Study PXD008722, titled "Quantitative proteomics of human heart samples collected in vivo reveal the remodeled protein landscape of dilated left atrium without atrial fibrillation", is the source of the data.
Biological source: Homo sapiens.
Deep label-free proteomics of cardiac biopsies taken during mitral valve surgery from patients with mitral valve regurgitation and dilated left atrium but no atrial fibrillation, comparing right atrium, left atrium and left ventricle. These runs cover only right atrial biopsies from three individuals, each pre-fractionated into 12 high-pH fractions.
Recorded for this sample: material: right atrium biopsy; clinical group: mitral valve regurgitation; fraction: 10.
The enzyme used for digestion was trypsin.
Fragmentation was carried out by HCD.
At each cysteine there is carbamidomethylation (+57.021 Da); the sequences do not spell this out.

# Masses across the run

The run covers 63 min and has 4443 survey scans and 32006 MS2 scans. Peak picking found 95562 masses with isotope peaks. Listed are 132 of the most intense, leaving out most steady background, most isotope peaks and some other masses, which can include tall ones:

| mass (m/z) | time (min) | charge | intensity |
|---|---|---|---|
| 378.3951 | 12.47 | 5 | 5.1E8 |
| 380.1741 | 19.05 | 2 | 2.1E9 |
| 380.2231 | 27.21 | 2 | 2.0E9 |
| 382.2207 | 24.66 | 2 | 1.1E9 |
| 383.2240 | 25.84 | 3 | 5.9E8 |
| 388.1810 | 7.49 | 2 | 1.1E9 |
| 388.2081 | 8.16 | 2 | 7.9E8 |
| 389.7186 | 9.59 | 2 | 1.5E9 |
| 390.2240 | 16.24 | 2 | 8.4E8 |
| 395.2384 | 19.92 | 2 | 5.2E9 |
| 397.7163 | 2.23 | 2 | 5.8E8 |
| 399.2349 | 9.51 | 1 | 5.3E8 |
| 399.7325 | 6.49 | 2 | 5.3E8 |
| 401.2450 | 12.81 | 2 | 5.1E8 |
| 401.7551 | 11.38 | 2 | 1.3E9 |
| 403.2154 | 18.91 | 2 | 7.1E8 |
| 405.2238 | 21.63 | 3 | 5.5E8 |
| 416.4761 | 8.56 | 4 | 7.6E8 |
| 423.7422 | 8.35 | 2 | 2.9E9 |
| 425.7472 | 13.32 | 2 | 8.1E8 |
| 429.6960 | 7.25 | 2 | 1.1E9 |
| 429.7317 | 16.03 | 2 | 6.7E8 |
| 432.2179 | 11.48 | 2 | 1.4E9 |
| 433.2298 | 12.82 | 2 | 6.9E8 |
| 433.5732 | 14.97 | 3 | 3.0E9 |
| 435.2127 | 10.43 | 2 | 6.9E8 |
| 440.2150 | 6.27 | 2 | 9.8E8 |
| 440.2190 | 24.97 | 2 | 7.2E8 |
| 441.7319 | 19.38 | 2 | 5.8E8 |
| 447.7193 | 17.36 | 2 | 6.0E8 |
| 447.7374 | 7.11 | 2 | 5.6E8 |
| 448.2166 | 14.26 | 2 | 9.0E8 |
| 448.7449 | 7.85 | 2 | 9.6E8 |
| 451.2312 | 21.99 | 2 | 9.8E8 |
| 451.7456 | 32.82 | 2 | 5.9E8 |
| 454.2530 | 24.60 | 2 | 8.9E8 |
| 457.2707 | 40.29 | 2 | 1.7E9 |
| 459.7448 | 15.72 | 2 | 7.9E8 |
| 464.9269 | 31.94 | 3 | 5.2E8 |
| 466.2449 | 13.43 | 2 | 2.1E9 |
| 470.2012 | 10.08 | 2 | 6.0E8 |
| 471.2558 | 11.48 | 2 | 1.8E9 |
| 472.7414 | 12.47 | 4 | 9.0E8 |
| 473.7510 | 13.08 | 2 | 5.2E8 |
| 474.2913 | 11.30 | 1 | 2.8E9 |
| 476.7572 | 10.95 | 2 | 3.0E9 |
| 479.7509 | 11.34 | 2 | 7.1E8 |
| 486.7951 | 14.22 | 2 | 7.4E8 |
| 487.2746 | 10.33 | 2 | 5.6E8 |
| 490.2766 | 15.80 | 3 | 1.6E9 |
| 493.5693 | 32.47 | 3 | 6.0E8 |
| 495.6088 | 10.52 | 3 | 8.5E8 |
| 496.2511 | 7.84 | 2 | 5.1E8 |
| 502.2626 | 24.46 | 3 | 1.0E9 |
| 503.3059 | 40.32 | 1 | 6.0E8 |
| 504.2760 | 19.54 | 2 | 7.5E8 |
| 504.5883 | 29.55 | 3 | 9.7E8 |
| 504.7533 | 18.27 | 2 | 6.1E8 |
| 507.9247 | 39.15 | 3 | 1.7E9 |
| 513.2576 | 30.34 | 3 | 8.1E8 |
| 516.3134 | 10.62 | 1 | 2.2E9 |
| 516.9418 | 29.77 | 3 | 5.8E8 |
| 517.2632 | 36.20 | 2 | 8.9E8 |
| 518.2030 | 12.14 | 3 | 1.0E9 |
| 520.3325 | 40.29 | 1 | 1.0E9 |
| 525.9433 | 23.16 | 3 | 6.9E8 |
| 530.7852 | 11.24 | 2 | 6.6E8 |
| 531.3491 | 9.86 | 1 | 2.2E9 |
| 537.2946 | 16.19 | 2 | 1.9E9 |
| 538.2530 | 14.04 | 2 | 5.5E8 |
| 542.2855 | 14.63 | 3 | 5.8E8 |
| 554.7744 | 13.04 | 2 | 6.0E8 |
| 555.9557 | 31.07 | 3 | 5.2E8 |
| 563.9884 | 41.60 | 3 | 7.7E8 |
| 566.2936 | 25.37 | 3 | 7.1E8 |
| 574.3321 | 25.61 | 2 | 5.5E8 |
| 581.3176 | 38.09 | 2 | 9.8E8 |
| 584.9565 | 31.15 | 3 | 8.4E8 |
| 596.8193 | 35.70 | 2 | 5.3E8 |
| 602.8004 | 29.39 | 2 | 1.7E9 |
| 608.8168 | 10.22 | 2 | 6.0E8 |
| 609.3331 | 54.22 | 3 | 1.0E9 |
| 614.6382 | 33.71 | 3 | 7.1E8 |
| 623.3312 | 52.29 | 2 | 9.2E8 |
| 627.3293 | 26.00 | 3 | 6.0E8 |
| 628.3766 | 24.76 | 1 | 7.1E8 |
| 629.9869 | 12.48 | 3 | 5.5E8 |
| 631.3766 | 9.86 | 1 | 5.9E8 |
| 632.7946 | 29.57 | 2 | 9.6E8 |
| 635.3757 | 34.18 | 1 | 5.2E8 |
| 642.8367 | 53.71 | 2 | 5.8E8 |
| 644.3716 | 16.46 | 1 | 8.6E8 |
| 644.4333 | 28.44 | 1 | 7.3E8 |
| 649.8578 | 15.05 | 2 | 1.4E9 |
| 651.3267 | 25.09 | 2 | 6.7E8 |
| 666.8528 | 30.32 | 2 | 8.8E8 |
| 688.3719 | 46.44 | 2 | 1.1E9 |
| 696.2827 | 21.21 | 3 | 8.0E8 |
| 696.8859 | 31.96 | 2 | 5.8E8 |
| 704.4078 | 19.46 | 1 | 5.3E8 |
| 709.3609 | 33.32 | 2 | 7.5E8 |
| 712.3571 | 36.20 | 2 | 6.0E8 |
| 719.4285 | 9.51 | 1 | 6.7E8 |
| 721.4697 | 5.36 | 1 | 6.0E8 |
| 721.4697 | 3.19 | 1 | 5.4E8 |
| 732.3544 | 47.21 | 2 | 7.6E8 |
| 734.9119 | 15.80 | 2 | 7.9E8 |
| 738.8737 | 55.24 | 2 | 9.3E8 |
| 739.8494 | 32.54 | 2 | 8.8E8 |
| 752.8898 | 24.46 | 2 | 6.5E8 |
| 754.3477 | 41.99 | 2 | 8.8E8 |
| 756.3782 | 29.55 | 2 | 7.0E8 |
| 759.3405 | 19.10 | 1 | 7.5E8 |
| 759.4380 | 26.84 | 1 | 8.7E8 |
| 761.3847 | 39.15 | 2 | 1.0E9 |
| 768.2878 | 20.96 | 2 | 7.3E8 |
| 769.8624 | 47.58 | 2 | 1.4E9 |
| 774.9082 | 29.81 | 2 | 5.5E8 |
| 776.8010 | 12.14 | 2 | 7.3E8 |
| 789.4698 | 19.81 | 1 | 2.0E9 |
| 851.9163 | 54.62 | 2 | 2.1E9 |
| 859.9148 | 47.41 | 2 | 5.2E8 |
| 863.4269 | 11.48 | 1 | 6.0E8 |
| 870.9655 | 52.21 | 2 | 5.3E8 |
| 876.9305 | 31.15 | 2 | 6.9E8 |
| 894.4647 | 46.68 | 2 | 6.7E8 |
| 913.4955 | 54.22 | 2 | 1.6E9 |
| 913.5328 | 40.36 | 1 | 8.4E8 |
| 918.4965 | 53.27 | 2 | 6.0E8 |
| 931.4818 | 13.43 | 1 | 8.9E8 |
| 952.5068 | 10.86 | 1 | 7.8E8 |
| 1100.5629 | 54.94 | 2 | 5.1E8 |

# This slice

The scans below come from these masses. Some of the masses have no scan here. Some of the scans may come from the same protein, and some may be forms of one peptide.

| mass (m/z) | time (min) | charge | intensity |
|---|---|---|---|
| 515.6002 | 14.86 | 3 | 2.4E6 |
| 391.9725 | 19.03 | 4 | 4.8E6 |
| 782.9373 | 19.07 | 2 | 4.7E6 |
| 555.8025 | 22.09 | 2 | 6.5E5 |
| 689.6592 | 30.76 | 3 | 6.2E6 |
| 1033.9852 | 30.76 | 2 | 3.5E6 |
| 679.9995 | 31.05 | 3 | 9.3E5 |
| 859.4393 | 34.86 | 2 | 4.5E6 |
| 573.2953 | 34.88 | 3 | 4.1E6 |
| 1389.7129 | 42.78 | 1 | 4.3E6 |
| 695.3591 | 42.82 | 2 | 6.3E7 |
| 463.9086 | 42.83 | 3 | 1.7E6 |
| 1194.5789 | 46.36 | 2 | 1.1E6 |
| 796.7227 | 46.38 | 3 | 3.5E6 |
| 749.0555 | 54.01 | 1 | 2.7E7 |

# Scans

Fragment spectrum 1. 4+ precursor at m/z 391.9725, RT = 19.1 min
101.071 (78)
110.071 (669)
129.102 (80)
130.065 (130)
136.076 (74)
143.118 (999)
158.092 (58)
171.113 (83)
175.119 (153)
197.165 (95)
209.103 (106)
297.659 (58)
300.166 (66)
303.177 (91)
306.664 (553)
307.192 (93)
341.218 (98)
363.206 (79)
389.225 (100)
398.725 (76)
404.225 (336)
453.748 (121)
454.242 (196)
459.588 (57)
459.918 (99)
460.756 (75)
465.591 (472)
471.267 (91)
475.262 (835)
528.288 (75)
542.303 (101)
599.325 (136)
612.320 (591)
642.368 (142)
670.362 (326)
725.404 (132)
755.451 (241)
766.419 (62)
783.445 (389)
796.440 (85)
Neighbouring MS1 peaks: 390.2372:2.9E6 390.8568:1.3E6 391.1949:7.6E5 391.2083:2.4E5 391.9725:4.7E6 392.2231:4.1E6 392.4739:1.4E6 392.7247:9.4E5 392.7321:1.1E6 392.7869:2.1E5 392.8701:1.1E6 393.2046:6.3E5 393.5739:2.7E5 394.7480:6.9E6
Best candidate: GIGRGTVQALHATGAR (confidence 98%)
Ion assignments: 101.071 [imm. Q]; 110.071 [imm. H]; 143.118 [a2]; 158.092 [y1-NH3]; 171.113 [b2]; 175.119 [y1]; 209.103 [internal-HA]; 297.659 [y6-H2O 2+]; 303.177 [y3]; 306.664 [y6 2+]; 363.206 [y7 2+]; 398.725 [y8 2+]; 404.225 [y4]; 453.748 [y9-H2O 2+]; 454.242 [y9-NH3 2+]; 465.591 [y14 3+]; 475.262 [y5]; 542.303 [b6]; 612.320 [y6]; 725.404 [y7]; 796.440 [y8]

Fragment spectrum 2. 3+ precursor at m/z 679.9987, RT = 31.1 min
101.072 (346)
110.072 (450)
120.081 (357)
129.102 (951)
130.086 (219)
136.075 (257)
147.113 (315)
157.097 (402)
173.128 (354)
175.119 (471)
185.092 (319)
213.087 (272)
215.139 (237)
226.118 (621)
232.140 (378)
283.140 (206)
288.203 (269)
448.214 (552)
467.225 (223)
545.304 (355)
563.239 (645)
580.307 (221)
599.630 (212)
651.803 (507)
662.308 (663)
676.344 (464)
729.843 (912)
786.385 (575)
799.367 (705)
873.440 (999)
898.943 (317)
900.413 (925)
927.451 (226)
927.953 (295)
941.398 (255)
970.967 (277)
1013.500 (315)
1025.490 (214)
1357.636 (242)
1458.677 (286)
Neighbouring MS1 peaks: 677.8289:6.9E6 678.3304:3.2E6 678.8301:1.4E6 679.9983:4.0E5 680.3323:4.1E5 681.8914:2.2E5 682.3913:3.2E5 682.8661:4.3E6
Best candidate: PSGPQLTSEQLTHVDSEGR (confidence 99%)
Ion assignments: 101.072 [imm. Q]; 110.072 [imm. H]; 157.097 [a2]; 175.119 [y1]; 185.092 [b2]; 215.139 [internal-LT]; 226.118 [internal-PQ]; 232.140 [y2]; 283.140 [internal-GPQ]; 448.214 [y4]; 467.225 [b5]; 563.239 [y5]; 580.307 [b6]; 599.630 [y16 3+]; 662.308 [y6]; 729.843 [y13 2+]; 786.385 [y14 2+]; 799.367 [y7]; 898.943 [y16 2+]; 900.413 [y8]; 927.451 [y17 2+]; 927.953 [y17 2+ 13C]; 970.967 [y18 2+]; 1013.500 [y9]; 1025.490 [b10]; 1357.636 [y12]; 1458.677 [y13]

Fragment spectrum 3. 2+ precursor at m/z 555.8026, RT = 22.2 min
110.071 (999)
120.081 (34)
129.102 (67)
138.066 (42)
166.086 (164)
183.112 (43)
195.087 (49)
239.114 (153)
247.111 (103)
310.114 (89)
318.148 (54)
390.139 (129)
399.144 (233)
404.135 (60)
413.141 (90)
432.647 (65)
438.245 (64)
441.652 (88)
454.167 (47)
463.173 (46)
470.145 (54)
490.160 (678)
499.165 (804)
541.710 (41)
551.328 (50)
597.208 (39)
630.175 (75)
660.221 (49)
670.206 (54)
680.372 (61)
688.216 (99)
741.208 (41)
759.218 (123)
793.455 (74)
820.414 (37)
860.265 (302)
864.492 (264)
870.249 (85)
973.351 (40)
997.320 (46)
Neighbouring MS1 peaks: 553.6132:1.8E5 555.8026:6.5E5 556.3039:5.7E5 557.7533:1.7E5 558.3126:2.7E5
Best candidate: VM(ox)ALELGPHK (confidence 99%)
Ion assignments: 110.071 [imm. H]; 129.102 [y1-H2O]; 183.112 [b2-CH4SO]; 247.111 [b2]; 318.148 [b3]; 438.245 [y4]; 551.328 [y5]; 680.372 [y6]; 793.455 [y7]; 864.492 [y8]

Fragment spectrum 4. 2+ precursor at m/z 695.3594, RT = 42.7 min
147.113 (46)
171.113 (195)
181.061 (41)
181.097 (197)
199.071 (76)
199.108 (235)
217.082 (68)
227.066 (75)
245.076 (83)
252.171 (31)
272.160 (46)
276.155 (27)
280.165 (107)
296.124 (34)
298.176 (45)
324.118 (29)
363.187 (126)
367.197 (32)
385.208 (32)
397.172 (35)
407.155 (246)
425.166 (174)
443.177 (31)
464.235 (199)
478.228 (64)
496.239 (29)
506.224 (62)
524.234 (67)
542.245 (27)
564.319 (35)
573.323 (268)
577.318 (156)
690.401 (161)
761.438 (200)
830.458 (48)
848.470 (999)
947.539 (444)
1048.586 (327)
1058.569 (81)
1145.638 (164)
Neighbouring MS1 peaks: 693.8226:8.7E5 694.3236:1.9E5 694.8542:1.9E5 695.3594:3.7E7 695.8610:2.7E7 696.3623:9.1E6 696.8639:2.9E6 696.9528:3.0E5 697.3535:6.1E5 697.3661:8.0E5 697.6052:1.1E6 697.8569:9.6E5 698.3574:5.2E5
Best candidate: EDPTVSALLTSEK (confidence 99%)
Ion assignments: 147.113 [y1]; 171.113 [internal-PT-CO]; 181.097 [internal-PT-H2O]; 199.108 [internal-PT]; 217.082 [a2]; 227.066 [b2-H2O]; 245.076 [b2]; 272.160 [internal-SAL]; 276.155 [y2]; 280.165 [internal-PTV-H2O]; 298.176 [internal-PTV]; 324.118 [b3-H2O]; 363.187 [y3]; 385.208 [internal-PTVS]; 425.166 [b4-H2O]; 443.177 [b4]; 464.235 [y4]; 524.234 [b5-H2O]; 542.245 [b5]; 564.319 [y11-H2O 2+]; 573.323 [y11 2+]; 577.318 [y5]; 690.401 [y6]; 761.438 [y7]; 830.458 [y8-H2O]; 848.470 [y8]; 947.539 [y9]; 1048.586 [y10]; 1145.638 [y11]

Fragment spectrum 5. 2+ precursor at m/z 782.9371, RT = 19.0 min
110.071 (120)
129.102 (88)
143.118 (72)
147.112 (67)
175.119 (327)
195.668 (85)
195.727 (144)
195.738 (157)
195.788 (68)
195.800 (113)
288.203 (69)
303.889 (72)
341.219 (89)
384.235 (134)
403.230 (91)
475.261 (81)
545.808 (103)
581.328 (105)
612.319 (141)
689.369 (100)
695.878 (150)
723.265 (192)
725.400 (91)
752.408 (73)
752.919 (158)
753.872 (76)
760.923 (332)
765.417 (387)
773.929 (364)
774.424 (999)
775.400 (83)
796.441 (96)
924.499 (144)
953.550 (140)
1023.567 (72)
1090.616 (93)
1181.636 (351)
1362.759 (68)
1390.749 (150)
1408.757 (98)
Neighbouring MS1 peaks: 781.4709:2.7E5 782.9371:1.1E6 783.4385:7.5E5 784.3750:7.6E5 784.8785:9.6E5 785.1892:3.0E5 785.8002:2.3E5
The same neutral mass as scan 1, in a different charge state and at about the same time. Shared peaks include scan 1's y1, y5, y6, y7 and y8.
Best candidate: GIGRGTVQALHATGAR (confidence 99%)
Ion assignments: 110.071 [imm. H]; 143.118 [a2]; 175.119 [y1]; 384.235 [b4]; 475.261 [y5]; 545.808 [b11 2+]; 581.328 [b12 2+]; 612.319 [y6]; 689.369 [y14-NH3 2+]; 695.878 [b15 2+]; 725.400 [y7]; 752.408 [b8-NH3]; 773.929 [prec-H2O 2+]; 774.424 [prec-NH3 2+]; 796.441 [y8]; 924.499 [y9]; 953.550 [b10]; 1023.567 [y10]; 1090.616 [b11]; 1181.636 [y12]; 1362.759 [a15]; 1390.749 [b15]

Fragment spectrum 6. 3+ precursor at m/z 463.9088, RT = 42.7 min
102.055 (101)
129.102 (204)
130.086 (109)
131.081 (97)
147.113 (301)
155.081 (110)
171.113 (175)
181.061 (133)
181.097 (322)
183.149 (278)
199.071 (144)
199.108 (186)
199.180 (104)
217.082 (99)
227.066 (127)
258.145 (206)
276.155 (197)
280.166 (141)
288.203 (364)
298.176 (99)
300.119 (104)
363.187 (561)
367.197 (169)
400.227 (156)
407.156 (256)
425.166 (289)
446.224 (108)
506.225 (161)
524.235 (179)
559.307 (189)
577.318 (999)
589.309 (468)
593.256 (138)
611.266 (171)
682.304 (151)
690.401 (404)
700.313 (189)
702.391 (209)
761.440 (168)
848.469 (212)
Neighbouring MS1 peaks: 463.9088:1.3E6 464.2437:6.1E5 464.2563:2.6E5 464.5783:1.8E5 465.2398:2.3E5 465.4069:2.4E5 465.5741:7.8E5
The same neutral mass as scan 4, in a different charge state and at about the same time. Shared peaks include that scan's y1, y2, y3, y5, y6, y7 and y8.
Best candidate: EDPTVSALLTSEK (confidence 99%)
Ion assignments: 102.055 [a1]; 129.102 [y1-H2O]; 130.086 [y1-NH3]; 147.113 [y1]; 171.113 [internal-PT-CO]; 181.097 [internal-PT-H2O]; 199.108 [internal-PT]; 217.082 [a2]; 227.066 [b2-H2O]; 258.145 [y2-H2O]; 276.155 [y2]; 280.166 [internal-PTV-H2O]; 298.176 [internal-PTV]; 363.187 [y3]; 425.166 [b4-H2O]; 446.224 [y4-H2O]; 524.235 [b5-H2O]; 559.307 [y5-H2O]; 577.318 [y5]; 611.266 [b6-H2O]; 682.304 [b7-H2O]; 690.401 [y6]; 700.313 [b7]; 761.440 [y7]; 848.469 [y8]

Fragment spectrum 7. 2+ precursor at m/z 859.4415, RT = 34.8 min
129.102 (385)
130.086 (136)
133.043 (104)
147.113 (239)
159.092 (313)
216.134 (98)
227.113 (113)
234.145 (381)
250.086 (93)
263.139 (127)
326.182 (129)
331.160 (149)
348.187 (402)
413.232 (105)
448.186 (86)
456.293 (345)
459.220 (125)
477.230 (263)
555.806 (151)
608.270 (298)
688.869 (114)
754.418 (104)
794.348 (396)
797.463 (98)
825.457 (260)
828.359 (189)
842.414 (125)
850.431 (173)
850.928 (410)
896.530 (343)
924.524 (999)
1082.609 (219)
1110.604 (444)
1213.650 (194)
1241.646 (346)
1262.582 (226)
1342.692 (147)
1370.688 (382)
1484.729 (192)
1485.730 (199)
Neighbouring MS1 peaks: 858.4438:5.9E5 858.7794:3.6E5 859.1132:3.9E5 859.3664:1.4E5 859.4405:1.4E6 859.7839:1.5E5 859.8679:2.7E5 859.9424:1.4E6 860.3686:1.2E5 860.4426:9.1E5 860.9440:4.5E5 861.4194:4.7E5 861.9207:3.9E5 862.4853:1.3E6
Best candidate: SRVLPSNAVWMENSK (confidence 99%)
Ion assignments: 129.102 [y1-H2O]; 130.086 [y1-NH3]; 147.113 [y1]; 159.092 [imm. W]; 216.134 [y2-H2O]; 227.113 [b2-NH3]; 234.145 [y2]; 326.182 [b3-NH3]; 331.160 [y3-NH3]; 348.187 [y3]; 413.232 [b8 2+]; 456.293 [b4]; 459.220 [y4-H2O]; 477.230 [y4]; 555.806 [b10 2+]; 608.270 [y5]; 754.418 [b7]; 794.348 [y6]; 797.463 [a8]; 825.457 [b8]; 850.431 [prec-H2O 2+]; 850.928 [prec-NH3 2+]; 896.530 [a9]; 924.524 [b9]; 1082.609 [a10]; 1110.604 [b10]; 1213.650 [a11]; 1241.646 [b11]; 1262.582 [y11]; 1342.692 [a12]; 1370.688 [b12]; 1484.729 [b13]; 1485.730 [b13 13C]

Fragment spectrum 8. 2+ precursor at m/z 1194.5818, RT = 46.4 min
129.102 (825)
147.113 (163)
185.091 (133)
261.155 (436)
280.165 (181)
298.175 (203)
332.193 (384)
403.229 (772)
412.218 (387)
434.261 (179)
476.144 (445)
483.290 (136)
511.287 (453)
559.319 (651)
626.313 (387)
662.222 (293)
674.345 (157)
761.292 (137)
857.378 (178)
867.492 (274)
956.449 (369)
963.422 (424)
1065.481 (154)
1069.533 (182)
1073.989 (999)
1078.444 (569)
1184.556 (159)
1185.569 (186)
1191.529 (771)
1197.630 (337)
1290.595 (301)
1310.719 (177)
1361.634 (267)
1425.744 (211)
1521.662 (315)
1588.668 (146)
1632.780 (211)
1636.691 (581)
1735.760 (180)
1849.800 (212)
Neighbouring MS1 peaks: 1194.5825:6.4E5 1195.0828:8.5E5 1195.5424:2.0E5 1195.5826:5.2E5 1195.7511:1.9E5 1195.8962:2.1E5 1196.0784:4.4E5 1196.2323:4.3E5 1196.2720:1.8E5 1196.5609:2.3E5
Best candidate: KIPSLNVDCAVLDCEDGVAANK (confidence 99%)
Ion assignments: 129.102 [y1-H2O]; 147.113 [y1]; 185.091 [internal-PS]; 261.155 [y2]; 280.165 [internal-IPS-H2O]; 298.175 [internal-IPS]; 332.193 [y3]; 403.229 [y4]; 412.218 [internal-PSLN]; 511.287 [internal-PSLNV]; 559.319 [y6]; 626.313 [internal-PSLNVD]; 674.345 [y7]; 867.492 [b8]; 963.422 [y9]; 1065.481 [y20-NH3 2+]; 1073.989 [y20 2+]; 1078.444 [y10]; 1185.569 [prec-H2O 2+]; 1191.529 [y11]; 1197.630 [b11]; 1290.595 [y12]; 1310.719 [b12]; 1361.634 [y13]; 1425.744 [b13]; 1521.662 [y14]; 1636.691 [y15]; 1735.760 [y16]; 1849.800 [y17]

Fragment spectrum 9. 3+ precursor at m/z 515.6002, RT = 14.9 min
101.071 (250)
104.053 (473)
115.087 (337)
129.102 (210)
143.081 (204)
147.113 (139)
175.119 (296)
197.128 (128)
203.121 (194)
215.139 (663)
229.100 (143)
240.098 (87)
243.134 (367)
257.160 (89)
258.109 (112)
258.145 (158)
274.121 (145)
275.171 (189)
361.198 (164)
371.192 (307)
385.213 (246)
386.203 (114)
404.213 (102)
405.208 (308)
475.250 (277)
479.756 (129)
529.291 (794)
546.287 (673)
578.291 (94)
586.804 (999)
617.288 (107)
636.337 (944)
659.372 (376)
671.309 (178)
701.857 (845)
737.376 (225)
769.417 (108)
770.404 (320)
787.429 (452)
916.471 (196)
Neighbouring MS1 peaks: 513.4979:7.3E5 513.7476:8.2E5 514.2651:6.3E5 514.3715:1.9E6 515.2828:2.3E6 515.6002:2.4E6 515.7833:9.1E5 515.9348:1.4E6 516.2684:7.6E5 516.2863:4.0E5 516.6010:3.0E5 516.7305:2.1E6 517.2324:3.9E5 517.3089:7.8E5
Best candidate: AAMVDVGRKPDTER (confidence 99%)
Ion assignments: 104.053 [imm. M]; 115.087 [a2]; 143.081 [b2]; 175.119 [y1]; 274.121 [b3]; 371.192 [internal-VDVG]; 405.208 [y3]; 479.756 [y8 2+]; 529.291 [y9 2+]; 578.291 [y10-NH3 2+]; 586.804 [y10 2+]; 617.288 [y5]; 636.337 [y11 2+]; 701.857 [y12 2+]; 737.376 [y13 2+]

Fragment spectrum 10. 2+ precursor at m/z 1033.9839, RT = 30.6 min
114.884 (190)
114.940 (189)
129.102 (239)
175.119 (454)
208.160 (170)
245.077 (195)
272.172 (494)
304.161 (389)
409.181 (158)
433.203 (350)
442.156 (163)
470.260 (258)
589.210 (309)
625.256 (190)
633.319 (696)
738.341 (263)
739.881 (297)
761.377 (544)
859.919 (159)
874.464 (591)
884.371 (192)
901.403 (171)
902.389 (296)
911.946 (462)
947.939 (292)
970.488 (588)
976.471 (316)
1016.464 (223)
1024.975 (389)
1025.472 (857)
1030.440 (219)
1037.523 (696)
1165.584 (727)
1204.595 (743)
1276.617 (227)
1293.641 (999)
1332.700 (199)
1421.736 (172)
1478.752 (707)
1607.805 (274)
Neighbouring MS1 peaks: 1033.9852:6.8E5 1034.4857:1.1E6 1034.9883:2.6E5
Best candidate: DESQEGKQQYLQSIEER (confidence 99%)
Ion assignments: 175.119 [y1]; 245.077 [b2]; 304.161 [y2]; 433.203 [y3]; 442.156 [b4-H2O]; 589.210 [b5]; 633.319 [y5]; 739.881 [y12 2+]; 761.377 [y6]; 859.919 [y14-NH3 2+]; 874.464 [y7]; 884.371 [b8-H2O]; 902.389 [b8]; 911.946 [y15 2+]; 976.471 [y16 2+]; 1024.975 [prec-H2O 2+]; 1025.472 [prec-NH3 2+]; 1030.440 [b9]; 1037.523 [y8]; 1165.584 [y9]; 1276.617 [y10-NH3]; 1293.641 [y10]; 1421.736 [y11]; 1478.752 [y12]; 1607.805 [y13]

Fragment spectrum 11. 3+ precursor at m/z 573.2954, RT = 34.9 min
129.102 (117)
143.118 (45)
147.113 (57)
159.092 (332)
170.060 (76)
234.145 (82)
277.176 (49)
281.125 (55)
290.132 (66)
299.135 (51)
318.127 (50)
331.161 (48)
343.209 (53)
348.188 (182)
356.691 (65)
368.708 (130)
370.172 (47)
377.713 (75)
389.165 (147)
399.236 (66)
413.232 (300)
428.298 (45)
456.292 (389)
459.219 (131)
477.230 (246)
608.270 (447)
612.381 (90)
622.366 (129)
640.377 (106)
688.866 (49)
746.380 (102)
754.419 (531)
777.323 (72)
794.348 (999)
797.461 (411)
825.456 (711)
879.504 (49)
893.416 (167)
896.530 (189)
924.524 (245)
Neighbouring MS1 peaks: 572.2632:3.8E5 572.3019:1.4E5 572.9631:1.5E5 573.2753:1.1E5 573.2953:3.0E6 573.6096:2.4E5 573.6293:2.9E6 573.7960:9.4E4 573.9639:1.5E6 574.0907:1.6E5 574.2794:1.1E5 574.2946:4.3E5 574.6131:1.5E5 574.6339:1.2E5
The same neutral mass as scan 7, at another charge and at about the same time. The peaks in common include scan 7's b8 2+, b9, y1, y2, y3, y4, y5 and y6.
Best candidate: SRVLPSNAVWMENSK (confidence 99%)
Ion assignments: 129.102 [y1-H2O]; 147.113 [y1]; 159.092 [imm. W]; 234.145 [y2]; 277.176 [b5 2+]; 281.125 [internal-PSN-H2O]; 290.132 [internal-WM-CO]; 299.135 [internal-PSN]; 318.127 [internal-WM]; 331.161 [y3-NH3]; 343.209 [b3]; 348.188 [y3]; 368.708 [b7-H2O 2+]; 370.172 [internal-PSNA]; 377.713 [b7 2+]; 389.165 [y6-NH3 2+]; 413.232 [b8 2+]; 428.298 [a4]; 456.292 [b4]; 459.219 [y4-H2O]; 477.230 [y4]; 608.270 [y5]; 612.381 [a6]; 622.366 [b6-H2O]; 640.377 [b6]; 754.419 [b7]; 777.323 [y6-NH3]; 794.348 [y6]; 797.461 [a8]; 825.456 [b8]; 893.416 [y7]; 896.530 [a9]; 924.524 [b9]

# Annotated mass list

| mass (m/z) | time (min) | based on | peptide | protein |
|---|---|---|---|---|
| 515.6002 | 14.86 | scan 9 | AAMVDVGRKPDTER | MOCS1 |
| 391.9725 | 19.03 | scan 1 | GIGRGTVQALHATGAR | DCXR |
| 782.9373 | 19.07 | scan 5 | GIGRGTVQALHATGAR | DCXR |
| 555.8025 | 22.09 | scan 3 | VM(ox)ALELGPHK | DCXR |
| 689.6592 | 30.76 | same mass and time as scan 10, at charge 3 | DESQEGKQQYLQSIEER | SDHB |
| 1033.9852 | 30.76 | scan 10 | DESQEGKQQYLQSIEER | SDHB |
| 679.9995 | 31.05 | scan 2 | PSGPQLTSEQLTHVDSEGR | MOCS1 |
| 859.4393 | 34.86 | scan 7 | SRVLPSNAVWMENSK | ACOT9 |
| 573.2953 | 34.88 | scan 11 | SRVLPSNAVWMENSK | ACOT9 |
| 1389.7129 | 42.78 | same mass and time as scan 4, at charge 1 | EDPTVSALLTSEK | GSTO1 |
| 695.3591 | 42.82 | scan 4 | EDPTVSALLTSEK | GSTO1 |
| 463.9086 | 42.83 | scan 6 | EDPTVSALLTSEK | GSTO1 |
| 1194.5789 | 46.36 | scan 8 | KIPSLNVDCAVLDCEDGVAANK | CLYBL |
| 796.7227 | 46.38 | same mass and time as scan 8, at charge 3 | KIPSLNVDCAVLDCEDGVAANK | CLYBL |
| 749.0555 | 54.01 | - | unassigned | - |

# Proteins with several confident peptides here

- Scans 1, 3 and 5: 2 peptides of L-xylulose reductase (DCXR, Q7Z4W1). These scans cover residues 18-33 and 162-171 of its 244 residues.
- Scans 2 and 9: 2 peptides of Molybdenum cofactor biosynthesis protein 1 (MOCS1, Q9NZB8). These scans cover residues 472-504 of its 636 residues.